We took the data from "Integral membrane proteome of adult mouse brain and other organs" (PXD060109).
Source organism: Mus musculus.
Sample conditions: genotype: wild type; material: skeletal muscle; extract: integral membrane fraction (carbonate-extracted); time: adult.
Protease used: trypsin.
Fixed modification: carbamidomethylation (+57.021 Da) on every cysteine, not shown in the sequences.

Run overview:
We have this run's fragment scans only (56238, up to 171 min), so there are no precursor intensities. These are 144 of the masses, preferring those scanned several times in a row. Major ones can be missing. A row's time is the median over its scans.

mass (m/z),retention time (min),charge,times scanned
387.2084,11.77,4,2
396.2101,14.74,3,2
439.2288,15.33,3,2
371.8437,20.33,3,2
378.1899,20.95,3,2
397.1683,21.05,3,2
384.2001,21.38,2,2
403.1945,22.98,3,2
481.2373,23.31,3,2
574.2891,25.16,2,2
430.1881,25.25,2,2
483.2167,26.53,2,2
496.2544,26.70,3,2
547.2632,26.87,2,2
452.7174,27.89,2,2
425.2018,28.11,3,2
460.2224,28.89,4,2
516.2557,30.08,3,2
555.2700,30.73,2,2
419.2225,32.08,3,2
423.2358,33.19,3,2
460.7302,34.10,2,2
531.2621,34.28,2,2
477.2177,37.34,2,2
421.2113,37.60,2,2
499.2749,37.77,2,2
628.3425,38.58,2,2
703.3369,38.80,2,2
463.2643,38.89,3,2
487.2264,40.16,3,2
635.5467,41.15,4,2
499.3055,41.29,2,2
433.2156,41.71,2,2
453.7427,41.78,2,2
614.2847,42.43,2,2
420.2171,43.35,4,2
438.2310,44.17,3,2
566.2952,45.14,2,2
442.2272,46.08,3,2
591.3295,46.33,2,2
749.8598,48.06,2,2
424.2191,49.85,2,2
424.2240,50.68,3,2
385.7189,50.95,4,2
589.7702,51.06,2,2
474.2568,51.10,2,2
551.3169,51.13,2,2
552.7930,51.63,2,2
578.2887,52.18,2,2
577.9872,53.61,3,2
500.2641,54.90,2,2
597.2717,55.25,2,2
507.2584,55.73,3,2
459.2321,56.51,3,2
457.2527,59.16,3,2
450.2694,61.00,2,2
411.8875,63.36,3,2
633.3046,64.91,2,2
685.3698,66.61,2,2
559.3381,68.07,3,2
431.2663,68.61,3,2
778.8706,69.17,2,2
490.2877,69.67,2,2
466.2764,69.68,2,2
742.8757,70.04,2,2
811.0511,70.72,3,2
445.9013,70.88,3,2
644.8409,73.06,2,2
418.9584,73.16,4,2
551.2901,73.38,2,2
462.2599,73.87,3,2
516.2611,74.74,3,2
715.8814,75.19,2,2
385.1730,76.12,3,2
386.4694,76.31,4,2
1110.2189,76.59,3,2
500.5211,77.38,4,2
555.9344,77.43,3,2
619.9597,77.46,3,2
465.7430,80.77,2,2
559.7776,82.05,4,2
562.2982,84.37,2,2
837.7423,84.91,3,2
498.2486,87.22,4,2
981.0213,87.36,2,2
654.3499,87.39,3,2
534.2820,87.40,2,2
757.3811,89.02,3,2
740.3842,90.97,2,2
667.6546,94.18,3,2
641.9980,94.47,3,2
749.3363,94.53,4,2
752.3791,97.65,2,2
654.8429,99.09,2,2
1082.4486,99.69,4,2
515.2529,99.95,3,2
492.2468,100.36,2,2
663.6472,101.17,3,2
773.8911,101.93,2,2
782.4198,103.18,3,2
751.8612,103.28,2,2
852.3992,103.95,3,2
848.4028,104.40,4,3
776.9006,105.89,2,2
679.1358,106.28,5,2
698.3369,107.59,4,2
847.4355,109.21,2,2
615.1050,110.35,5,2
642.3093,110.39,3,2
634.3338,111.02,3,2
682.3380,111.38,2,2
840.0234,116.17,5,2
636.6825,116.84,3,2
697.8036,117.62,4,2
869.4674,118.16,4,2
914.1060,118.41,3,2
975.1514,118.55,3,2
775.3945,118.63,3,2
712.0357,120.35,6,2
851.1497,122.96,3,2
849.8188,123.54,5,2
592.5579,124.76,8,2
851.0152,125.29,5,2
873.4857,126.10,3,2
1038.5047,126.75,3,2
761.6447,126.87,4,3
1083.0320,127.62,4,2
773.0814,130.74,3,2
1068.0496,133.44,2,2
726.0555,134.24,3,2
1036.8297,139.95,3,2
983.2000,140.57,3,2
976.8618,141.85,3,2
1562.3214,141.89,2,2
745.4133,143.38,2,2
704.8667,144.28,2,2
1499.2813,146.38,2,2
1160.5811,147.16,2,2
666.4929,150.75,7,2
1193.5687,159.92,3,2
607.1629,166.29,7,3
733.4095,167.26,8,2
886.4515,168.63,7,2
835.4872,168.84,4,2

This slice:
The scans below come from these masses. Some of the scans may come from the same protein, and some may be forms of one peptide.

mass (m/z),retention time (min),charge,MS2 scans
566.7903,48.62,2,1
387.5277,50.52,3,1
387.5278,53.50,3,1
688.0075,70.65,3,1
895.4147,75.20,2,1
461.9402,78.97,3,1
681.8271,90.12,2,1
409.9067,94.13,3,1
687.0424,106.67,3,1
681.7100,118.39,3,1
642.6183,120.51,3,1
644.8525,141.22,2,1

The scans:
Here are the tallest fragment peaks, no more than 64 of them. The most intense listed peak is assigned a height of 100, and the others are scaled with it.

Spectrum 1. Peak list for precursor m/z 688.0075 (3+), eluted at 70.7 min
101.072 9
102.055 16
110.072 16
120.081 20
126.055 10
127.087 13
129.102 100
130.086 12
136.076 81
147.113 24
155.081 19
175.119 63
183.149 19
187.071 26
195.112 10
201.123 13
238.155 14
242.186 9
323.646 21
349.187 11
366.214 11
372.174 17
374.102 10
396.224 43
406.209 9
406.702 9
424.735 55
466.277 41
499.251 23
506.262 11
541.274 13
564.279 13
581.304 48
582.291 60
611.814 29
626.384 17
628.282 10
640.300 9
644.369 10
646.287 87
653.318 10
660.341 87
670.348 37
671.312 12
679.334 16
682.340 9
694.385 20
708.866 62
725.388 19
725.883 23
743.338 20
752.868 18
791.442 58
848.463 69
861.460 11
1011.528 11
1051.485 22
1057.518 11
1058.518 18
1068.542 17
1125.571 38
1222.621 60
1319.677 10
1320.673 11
Fragment assignments:
| m/z | ion |
|---|---|
| 646.287 | b5 |
| 660.341 | y12^2+ |
| 136.076 | imm. Y |
| 848.463 | y7 |
| 175.119 | y1 |
| 708.866 | y13^2+ |
| 1222.621 | y11 |
| 582.291 | b5-CH4SO |
| 791.442 | y6 |
| 424.735 | y7^2+ |
| 581.304 | y4 |
| 396.224 | y6^2+ |
| 466.277 | y3 |
| 1125.571 | y10 |
| 611.814 | y11^2+ |
| 499.251 | b4 |
| 1051.485 | b10 |
| 323.646 | b5^2+ |
| 743.338 | b6 |
| 694.385 | y5 |
| 155.081 | int(PG) |
| 372.174 | b6^2+ |
| 1068.542 | y9 |
| 238.155 | b2-H2O |
| 564.279 | y4-NH3 |
| 127.087 | int(PG-CO) |
| 1011.528 | y8 |
| 349.187 | int(PPPG) |
| 1320.673 | y12 isotope |
| 506.262 | y8^2+ |
| 366.214 | b3-H2O |
| 628.282 | b5-H2O |
| 1319.677 | y12 |
| 195.112 | int(PP) |
| 406.209 | int(PPPGG) |
| 101.072 | imm. Q |
Leading candidate: (fo)-VKQDM(ox)PPPGGYGPIDYKR - fairly confident, 90%
Source protein: NADH dehydrogenase [ubiquinone] 1 alpha subcomplex subunit 13 (Ndufa13, Q9ERS2)

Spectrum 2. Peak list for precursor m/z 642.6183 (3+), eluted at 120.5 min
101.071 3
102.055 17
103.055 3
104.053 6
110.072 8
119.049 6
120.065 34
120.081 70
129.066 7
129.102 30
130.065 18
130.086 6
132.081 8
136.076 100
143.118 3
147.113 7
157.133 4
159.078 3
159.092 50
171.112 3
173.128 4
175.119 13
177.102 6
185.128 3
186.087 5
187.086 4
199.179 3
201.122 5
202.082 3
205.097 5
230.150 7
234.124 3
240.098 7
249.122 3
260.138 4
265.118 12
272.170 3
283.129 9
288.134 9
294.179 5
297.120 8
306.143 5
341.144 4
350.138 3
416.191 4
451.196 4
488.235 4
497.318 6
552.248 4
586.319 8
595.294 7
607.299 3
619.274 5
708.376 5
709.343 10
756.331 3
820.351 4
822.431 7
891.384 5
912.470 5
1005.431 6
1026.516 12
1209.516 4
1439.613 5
Fragment assignments:
| m/z | ion |
|---|---|
| 136.076 | imm. Y |
| 120.081 | imm. F |
| 159.092 | imm. W |
| 120.065 | y1 |
| 102.055 | y1-H2O |
| 265.118 | y2-H2O |
| 283.129 | y2 |
| 288.134 | int(TW) |
| 230.150 | b2 |
| 104.053 | imm. M |
| 1005.431 | b9 |
| 177.102 | int(FG-CO) |
| 306.143 | int(GFT) |
| 186.087 | int(NA) |
| 619.274 | b5 |
| 205.097 | int(FG) |
| 891.384 | b8 |
| 1439.613 | b13-H2O |
| 820.351 | b7 |
| 451.196 | y3-H2O |
| 1209.516 | b11 |
| 260.138 | int(TW-CO) |
| 552.248 | y4-H2O |
| 488.235 | b4 |
| 249.122 | int(FT) |
| 202.082 | int(SN) |
| 756.331 | y6-H2O |
Leading candidate: TKEEMSNANFGFTWYT - confident, 99%
Source protein: NADH dehydrogenase [ubiquinone] 1 alpha subcomplex subunit 13 (Ndufa13, Q9ERS2)

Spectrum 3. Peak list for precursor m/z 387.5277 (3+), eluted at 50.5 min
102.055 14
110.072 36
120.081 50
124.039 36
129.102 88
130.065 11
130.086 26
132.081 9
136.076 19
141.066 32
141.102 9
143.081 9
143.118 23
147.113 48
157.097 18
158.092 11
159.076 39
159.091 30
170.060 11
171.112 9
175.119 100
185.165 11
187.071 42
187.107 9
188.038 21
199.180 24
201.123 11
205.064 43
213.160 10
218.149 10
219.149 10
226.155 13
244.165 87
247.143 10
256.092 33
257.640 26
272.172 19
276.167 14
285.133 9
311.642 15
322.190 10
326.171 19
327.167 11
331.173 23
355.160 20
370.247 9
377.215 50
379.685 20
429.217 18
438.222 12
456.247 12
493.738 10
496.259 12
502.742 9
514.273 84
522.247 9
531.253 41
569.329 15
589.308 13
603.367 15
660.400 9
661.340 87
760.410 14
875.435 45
Fragment assignments:
| m/z | ion |
|---|---|
| 175.119 | y1 |
| 129.102 | a2 |
| 661.340 | y5 |
| 514.273 | y4 |
| 377.215 | y3 |
| 120.081 | imm. F |
| 875.435 | y7 |
| 187.071 | int(GE) |
| 531.253 | y9^2+ |
| 159.076 | int(GE-CO) |
| 110.072 | imm. H |
| 257.640 | y4^2+ |
| 331.173 | y5^2+ |
| 157.097 | b2 |
| 429.217 | y7-H2O^2+ |
| 760.410 | y6 |
| 276.167 | y2 |
| 102.055 | imm. E |
| 496.259 | y4-H2O |
| 438.222 | y7^2+ |
| 158.092 | y1-NH3 |
| 219.149 | int(VF-CO) |
| 247.143 | int(VF) |
| 502.742 | y8^2+ |
| 285.133 | int(FH) |
| 522.247 | y9-H2O^2+ |
Leading candidate: VGES(fo)VFHTTR - fairly confident, 90%
Source protein: NADH dehydrogenase [ubiquinone] 1 alpha subcomplex subunit 13 (Ndufa13, Q9ERS2)

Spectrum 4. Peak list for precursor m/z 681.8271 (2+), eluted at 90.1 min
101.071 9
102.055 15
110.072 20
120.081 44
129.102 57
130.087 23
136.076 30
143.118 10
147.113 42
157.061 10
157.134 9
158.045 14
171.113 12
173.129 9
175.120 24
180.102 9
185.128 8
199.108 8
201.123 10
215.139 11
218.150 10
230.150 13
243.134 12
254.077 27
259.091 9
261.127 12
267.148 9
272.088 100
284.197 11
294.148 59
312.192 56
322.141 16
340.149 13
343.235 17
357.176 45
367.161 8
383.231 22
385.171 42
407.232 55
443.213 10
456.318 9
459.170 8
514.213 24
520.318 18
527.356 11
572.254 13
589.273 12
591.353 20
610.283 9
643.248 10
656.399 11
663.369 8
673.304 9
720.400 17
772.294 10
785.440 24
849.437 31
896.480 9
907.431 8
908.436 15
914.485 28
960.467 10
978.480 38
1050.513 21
Fragment assignments:
| m/z | ion |
|---|---|
| 272.088 | b2 |
| 294.148 | y2 |
| 129.102 | y1-H2O |
| 407.232 | y3 |
| 357.176 | a3 |
| 147.113 | y1 |
| 385.171 | b3 |
| 978.480 | y8 |
| 849.437 | y7 |
| 914.485 | y8-CH4SO |
| 254.077 | b2-H2O |
| 785.440 | y7-CH4SO |
| 514.213 | b4 |
| 130.087 | y1-NH3 |
| 591.353 | y5 |
| 520.318 | y4 |
| 720.400 | y6 |
| 343.235 | y3-CH4SO |
| 102.055 | imm. E |
| 158.045 | b1 |
| 230.150 | y2-CH4SO |
| 243.134 | int(LE) |
| 261.127 | int(IM(ox)) |
| 656.399 | y6-CH4SO |
| 215.139 | int(LE-CO) |
| 527.356 | y5-CH4SO |
| 960.467 | y8-H2O |
| 443.213 | int(EEAI) |
| 772.294 | b6 |
| 259.091 | int(EE) |
| 157.134 | int(AI-CO) |
| 456.318 | y4-CH4SO |
| 459.170 | int(EEEA) |
| 185.128 | int(AI) |
| 367.161 | b3-H2O |
Leading candidate: (fo)-ENLEEEAIIM(ox)K - fairly confident, 90%
Source protein: NADH dehydrogenase [ubiquinone] 1 alpha subcomplex subunit 13 (Ndufa13, Q9ERS2)

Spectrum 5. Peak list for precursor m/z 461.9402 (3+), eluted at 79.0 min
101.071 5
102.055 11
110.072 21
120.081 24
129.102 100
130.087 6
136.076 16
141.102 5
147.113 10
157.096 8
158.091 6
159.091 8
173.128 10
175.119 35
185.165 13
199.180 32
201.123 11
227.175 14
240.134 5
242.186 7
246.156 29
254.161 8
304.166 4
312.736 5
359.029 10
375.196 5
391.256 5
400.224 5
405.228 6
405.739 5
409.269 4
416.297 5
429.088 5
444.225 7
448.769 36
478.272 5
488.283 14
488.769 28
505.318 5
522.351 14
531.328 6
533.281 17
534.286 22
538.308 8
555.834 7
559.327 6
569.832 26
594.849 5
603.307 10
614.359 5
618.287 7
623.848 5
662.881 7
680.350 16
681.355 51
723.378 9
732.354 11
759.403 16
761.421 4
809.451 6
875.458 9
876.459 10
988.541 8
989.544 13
Fragment assignments:
| m/z | ion |
|---|---|
| 448.769 | b7^2+ |
| 175.119 | y1 |
| 246.156 | y2 |
| 569.832 | b9^2+ |
| 522.351 | b4-NH3 |
| 488.283 | y4 |
| 102.055 | imm. E |
| 732.354 | y6 |
| 603.307 | y5 |
| 158.091 | y1-NH3 |
| 391.256 | b6^2+ |
| 614.359 | y10^2+ |
| 375.196 | y3 |
| 409.269 | b3-NH3 |
Leading candidate: RRLLIEDLEAR - confident, 99%
Source protein: NADH dehydrogenase [ubiquinone] 1 alpha subcomplex subunit 13 (Ndufa13, Q9ERS2)

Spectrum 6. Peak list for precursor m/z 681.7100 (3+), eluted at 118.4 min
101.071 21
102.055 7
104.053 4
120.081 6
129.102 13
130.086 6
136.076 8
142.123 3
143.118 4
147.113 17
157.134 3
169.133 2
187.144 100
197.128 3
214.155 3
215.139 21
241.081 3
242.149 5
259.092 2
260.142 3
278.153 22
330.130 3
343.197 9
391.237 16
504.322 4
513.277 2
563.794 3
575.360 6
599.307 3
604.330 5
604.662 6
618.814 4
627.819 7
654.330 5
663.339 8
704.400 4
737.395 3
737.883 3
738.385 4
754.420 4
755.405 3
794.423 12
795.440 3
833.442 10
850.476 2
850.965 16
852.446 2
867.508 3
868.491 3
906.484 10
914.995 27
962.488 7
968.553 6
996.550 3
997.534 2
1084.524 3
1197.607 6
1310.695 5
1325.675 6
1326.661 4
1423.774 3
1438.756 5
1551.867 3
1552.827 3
Fragment assignments:
| m/z | ion |
|---|---|
| 187.144 | a2 |
| 914.995 | y15^2+ |
| 278.153 | y2 |
| 101.071 | imm. Q |
| 215.139 | b2 |
| 147.113 | y1 |
| 850.965 | y14^2+ |
| 391.237 | y3 |
| 129.102 | y1-H2O |
| 794.423 | y13^2+ |
| 833.442 | y7 |
| 906.484 | y15-NH3^2+ |
| 343.197 | b3 |
| 102.055 | imm. E |
| 962.488 | y8 |
| 968.553 | b8 |
| 130.086 | y1-NH3 |
| 575.360 | y5 |
| 242.149 | int(LQ) |
| 704.400 | y6 |
| 738.385 | y12^2+ isotope |
| 104.053 | imm. M |
| 504.322 | y4 |
| 214.155 | int(LQ-CO) |
| 737.883 | y12^2+ |
| 260.142 | y2-H2O |
| 197.128 | b2-H2O |
| 330.130 | int(EEA) |
| 241.081 | int(EE-H2O) |
| 259.092 | int(EE) |
| 513.277 | int(LREN) |
Leading candidate: TLQILRENLEEEAIIMK - confident, 99%
Source protein: NADH dehydrogenase [ubiquinone] 1 alpha subcomplex subunit 13 (Ndufa13, Q9ERS2)

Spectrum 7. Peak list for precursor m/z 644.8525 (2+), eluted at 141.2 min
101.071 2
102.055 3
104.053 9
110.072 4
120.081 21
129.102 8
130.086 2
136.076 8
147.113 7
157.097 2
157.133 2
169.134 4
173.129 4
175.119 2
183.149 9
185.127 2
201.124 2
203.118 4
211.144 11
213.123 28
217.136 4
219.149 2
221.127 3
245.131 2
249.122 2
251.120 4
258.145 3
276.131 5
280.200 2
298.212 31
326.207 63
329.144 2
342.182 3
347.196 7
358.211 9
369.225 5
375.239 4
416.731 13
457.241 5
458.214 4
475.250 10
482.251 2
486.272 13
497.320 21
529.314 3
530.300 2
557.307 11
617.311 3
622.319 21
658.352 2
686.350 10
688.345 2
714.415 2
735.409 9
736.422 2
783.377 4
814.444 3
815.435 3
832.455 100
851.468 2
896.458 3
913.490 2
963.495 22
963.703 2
Fragment assignments:
| m/z | ion |
|---|---|
| 832.455 | y7 |
| 326.207 | b3 |
| 298.212 | a3 |
| 213.123 | b2 |
| 963.495 | y8 |
| 120.081 | imm. F |
| 622.319 | y5 |
| 486.272 | int(PLFQ) |
| 416.731 | y7^2+ |
| 211.144 | int(PL) |
| 557.307 | int(PLFQA) |
| 686.350 | int(PLFQAE) |
| 475.250 | y4 |
| 735.409 | y6 |
| 104.053 | imm. M |
| 358.211 | int(PLF) |
| 183.149 | int(PL-CO) |
| 129.102 | y1-H2O |
| 347.196 | y3 |
| 147.113 | y1 |
| 457.241 | y4-H2O |
| 217.136 | int(LM-CO) |
| 102.055 | imm. E |
| 815.435 | y7-NH3 |
| 258.145 | y2-H2O |
| 342.182 | int(LMP) |
| 185.127 | a2 |
| 130.086 | y1-NH3 |
| 329.144 | int(QAE) |
| 482.251 | y8^2+ |
| 101.071 | imm. Q |
| 245.131 | int(LM) |
Leading candidate: (fo)-IALMPLFQAEK - fairly confident, 90%
Source protein: NADH dehydrogenase [ubiquinone] 1 alpha subcomplex subunit 13 (Ndufa13, Q9ERS2)

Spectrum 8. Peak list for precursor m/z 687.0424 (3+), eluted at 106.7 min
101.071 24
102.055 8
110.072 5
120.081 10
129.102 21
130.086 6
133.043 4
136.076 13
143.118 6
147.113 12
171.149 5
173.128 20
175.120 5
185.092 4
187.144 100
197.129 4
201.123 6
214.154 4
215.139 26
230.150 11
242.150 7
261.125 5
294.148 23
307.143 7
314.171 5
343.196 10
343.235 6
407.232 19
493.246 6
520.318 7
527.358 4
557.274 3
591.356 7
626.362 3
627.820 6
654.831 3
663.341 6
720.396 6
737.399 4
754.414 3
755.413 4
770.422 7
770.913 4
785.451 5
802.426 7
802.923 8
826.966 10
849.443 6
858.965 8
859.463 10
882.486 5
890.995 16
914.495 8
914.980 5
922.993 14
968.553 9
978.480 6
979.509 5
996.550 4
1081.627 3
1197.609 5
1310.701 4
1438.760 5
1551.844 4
Against scan 6, this peptide measures about 16.00 Da heavier. Recurring here: scan 6's b2, b3, b8 and y1. Shifted by that mass: that scan's y2 to 294.148, y3 to 407.232, y4 to 520.318, y5 to 591.356, y6 to 720.396.
Fragment assignments:
| m/z | ion |
|---|---|
| 187.144 | a2 |
| 215.139 | b2 |
| 101.071 | imm. Q |
| 294.148 | y2 |
| 129.102 | y1-H2O |
| 407.232 | y3 |
| 890.995 | y15-CH4SO^2+ |
| 922.993 | y15^2+ |
| 147.113 | y1 |
| 230.150 | y2-CH4SO |
| 343.196 | b3 |
| 859.463 | y14^2+ isotope |
| 826.966 | y14-CH4SO^2+ |
| 968.553 | b8 |
| 858.965 | y14^2+ |
| 102.055 | imm. E |
| 802.923 | y13^2+ isotope |
| 770.422 | y13-CH4SO^2+ |
| 591.356 | y5 |
| 520.318 | y4 |
| 242.150 | int(LQ) |
| 802.426 | y13^2+ |
| 978.480 | y8 |
| 343.235 | y3-CH4SO |
| 130.086 | y1-NH3 |
| 849.443 | y7 |
| 720.396 | y6 |
| 261.125 | int(IM(ox)) |
| 314.171 | int(EAI) |
| 214.154 | int(LQ-CO) |
| 197.129 | b2-H2O |
| 527.358 | y5-CH4SO |
| 1081.627 | b9 |
Leading candidate: TLQILRENLEEEAIIM(ox)K - confident, 99%
Source protein: NADH dehydrogenase [ubiquinone] 1 alpha subcomplex subunit 13 (Ndufa13, Q9ERS2)

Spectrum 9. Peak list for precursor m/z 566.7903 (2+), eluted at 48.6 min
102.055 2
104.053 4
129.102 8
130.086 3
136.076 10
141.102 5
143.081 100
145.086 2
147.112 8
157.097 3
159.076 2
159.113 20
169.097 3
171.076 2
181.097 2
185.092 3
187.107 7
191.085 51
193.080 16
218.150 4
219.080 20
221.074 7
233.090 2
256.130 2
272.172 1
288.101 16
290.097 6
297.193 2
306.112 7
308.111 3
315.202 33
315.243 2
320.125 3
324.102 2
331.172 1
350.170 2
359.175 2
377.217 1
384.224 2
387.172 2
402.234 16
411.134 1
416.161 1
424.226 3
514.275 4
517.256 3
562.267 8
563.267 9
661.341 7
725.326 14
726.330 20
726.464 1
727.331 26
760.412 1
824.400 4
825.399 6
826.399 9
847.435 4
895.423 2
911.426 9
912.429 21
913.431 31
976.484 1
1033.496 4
Compared with scan 3, the neutral mass is about 28.00 Da lighter. The peaks in common include that scan's b2, y3, y4, y5, y5^2+ and y6. Moved by the same mass, divided by the ion's charge: that scan's y7 to 847.435, y7^2+ to 424.226, y9^2+ to 517.256.
Fragment assignments:
| m/z | ion |
|---|---|
| 129.102 | a2 |
| 661.341 | y5 |
| 1033.496 | y9 |
| 847.435 | y7 |
| 514.275 | y4 |
| 157.097 | b2 |
| 517.256 | y9^2+ |
| 424.226 | y7^2+ |
| 102.055 | imm. E |
| 976.484 | y8 |
| 377.217 | y3 |
| 760.412 | y6 |
| 331.172 | y5^2+ |
Leading candidate: VGESVFHTTR - fairly confident, 90%
Source protein: NADH dehydrogenase [ubiquinone] 1 alpha subcomplex subunit 13 (Ndufa13, Q9ERS2)
Further peaks fit a co-eluting peptide: SMSVYCSPAK/2 at m/z 565.25, with y1 147.112, y2 218.150, b2 219.080, b3 306.112, y3 315.202, y4 402.234, y5 562.267, y6 725.326, y7 824.400, y8 911.426

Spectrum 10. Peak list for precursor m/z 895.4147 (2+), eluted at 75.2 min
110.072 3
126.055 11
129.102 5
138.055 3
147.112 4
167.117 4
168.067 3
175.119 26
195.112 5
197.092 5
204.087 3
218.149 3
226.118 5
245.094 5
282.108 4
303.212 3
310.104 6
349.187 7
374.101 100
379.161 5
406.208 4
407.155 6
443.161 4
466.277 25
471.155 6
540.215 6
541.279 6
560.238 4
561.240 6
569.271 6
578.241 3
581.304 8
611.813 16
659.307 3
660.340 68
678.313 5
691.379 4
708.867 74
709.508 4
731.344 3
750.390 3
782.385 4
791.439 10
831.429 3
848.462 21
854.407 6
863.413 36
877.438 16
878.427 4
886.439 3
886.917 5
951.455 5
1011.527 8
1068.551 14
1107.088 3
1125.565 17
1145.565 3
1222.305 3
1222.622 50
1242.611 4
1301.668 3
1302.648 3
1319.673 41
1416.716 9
Compared with scan 1, the neutral mass is about 272.19 Da lighter. The peaks in common include that scan's y8, y9, y10, y11, y11^2+, y12, y12^2+ and y13^2+. Moved by the same mass: scan 1's b5 to 374.101 (b3 here), b6 to 471.155 (b4 here).
Fragment assignments:
| m/z | ion |
|---|---|
| 374.101 | b3 |
| 708.867 | y13^2+ |
| 660.340 | y12^2+ |
| 1222.622 | y11 |
| 1319.673 | y12 |
| 863.413 | prec-CH4SO^2+ |
| 175.119 | y1 |
| 466.277 | y3 |
| 848.462 | y7 |
| 1125.565 | y10 |
| 611.813 | y11^2+ |
| 1068.551 | y9 |
| 791.439 | y6 |
| 1416.716 | y13 |
| 1011.527 | y8 |
| 581.304 | y4 |
| 349.187 | int(PPPG) |
| 569.271 | int(PPPGGY) |
| 471.155 | b4 |
| 310.104 | b3-CH4SO |
| 407.155 | b4-CH4SO |
| 195.112 | int(PP) |
| 245.094 | int(M(ox)P) |
| 443.161 | a4 |
| 782.385 | y14^2+ |
| 167.117 | int(PP-CO) |
| 406.208 | int(PPPGG) |
| 750.390 | y14-CH4SO^2+ |
| 1302.648 | y12-NH3 |
| 303.212 | y2 |
| 831.429 | y7-NH3 |
| 1301.668 | y12-H2O |
Leading candidate: (pyro)-QDM(ox)PPPGGYGPIDYKR - confident, 99%
Source protein: NADH dehydrogenase [ubiquinone] 1 alpha subcomplex subunit 13 (Ndufa13, Q9ERS2)

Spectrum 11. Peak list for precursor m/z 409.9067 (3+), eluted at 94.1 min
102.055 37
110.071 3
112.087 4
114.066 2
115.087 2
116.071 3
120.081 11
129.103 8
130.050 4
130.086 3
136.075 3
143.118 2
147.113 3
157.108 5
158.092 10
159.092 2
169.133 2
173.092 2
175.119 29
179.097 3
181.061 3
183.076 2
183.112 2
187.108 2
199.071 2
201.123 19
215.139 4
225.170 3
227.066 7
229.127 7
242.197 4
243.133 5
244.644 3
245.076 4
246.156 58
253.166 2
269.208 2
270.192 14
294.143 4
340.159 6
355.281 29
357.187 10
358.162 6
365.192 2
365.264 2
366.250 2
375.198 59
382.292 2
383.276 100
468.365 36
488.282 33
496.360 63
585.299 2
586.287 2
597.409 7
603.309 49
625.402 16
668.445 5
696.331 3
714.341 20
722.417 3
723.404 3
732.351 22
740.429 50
Compared with scan 5, the neutral mass is about 156.10 Da lighter. Shared peaks include that scan's y1, y2, y3, y4, y5 and y6.
Fragment assignments:
| m/z | ion |
|---|---|
| 383.276 | b3 |
| 496.360 | b4 |
| 375.198 | y3 |
| 246.156 | y2 |
| 740.429 | b6 |
| 603.309 | y5 |
| 102.055 | imm. E |
| 468.365 | a4 |
| 488.282 | y4 |
| 175.119 | y1 |
| 355.281 | a3 |
| 732.351 | y6 |
| 714.341 | y6-H2O |
| 625.402 | b5 |
| 270.192 | b2 |
| 357.187 | y3-H2O |
| 158.092 | y1-NH3 |
| 227.066 | int(ED-H2O) |
| 229.127 | y2-NH3 |
| 597.409 | a5 |
| 358.162 | y6-NH3^2+ |
| 243.133 | int(IE) |
| 157.108 | y1-H2O |
| 245.076 | int(ED) |
| 215.139 | int(IE-CO) |
| 112.087 | imm. R-NH3 |
| 242.197 | a2 |
| 722.417 | b6-H2O |
| 244.644 | y4^2+ |
| 723.404 | b6-NH3 |
| 179.097 | y3-H2O^2+ |
| 585.299 | y5-H2O |
| 365.264 | b3-H2O |
| 366.250 | b3-NH3 |
| 253.166 | b2-NH3 |
| 586.287 | y5-NH3 |
Leading candidate: RLLIEDLEAR - confident, 99%
Source protein: NADH dehydrogenase [ubiquinone] 1 alpha subcomplex subunit 13 (Ndufa13, Q9ERS2)

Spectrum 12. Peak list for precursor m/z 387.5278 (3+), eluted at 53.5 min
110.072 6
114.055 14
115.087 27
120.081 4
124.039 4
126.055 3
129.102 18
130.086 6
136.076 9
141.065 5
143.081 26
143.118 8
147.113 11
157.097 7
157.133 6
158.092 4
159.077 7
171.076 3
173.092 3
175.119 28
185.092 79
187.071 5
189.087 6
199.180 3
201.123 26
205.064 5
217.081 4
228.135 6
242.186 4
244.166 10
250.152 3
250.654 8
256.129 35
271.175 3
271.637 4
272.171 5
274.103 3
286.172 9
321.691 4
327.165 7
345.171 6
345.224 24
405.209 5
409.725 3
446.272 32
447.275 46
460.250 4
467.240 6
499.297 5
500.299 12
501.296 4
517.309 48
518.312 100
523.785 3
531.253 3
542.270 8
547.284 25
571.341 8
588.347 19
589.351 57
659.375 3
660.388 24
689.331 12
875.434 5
Fragment assignments:
| m/z | ion |
|---|---|
| 175.119 | y1 |
| 129.102 | a2 |
| 689.331 | y5 |
| 542.270 | y4 |
| 157.097 | b2 |
| 110.072 | imm. H |
| 345.171 | y5^2+ |
| 875.434 | y7 |
| 405.209 | y3 |
| 158.092 | y1-NH3 |
| 120.081 | imm. F |
| 271.637 | y4^2+ |
| 531.253 | y9^2+ |
Leading candidate: VGESVFHT(fo)TR - doubtful, 20% or VGESVFHTT(fo)R - doubtful, 20%
Source protein: NADH dehydrogenase [ubiquinone] 1 alpha subcomplex subunit 13 (Ndufa13, Q9ERS2), if the peptide is right

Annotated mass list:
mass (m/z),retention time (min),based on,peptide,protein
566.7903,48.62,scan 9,VGESVFHTTR,Ndufa13
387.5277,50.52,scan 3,VGES(fo)VFHTTR,Ndufa13
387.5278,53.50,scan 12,VGESVFHT(fo)TR (only a guess),"Ndufa13, if the peptide is right"
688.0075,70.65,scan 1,(fo)-VKQDM(ox)PPPGGYGPIDYKR,Ndufa13
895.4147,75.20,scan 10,(pyro)-QDM(ox)PPPGGYGPIDYKR,Ndufa13
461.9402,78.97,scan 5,RRLLIEDLEAR,Ndufa13
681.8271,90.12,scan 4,(fo)-ENLEEEAIIM(ox)K,Ndufa13
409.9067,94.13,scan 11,RLLIEDLEAR,Ndufa13
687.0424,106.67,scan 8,TLQILRENLEEEAIIM(ox)K,Ndufa13
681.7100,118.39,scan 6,TLQILRENLEEEAIIMK,Ndufa13
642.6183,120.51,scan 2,TKEEMSNANFGFTWYT,Ndufa13
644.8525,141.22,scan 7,(fo)-IALMPLFQAEK,Ndufa13

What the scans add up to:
- Scans 1, 2, 3, 4, 5, 6, 7, 8, 9, 10 and 11: 9 peptides of NADH dehydrogenase [ubiquinone] 1 alpha subcomplex subunit 13 (Ndufa13, Q9ERS2). These scans cover residues 6-23, 58-79, 83-99, 106-115 and 129-144 of its 144 residues. Scan 12 may belong here too.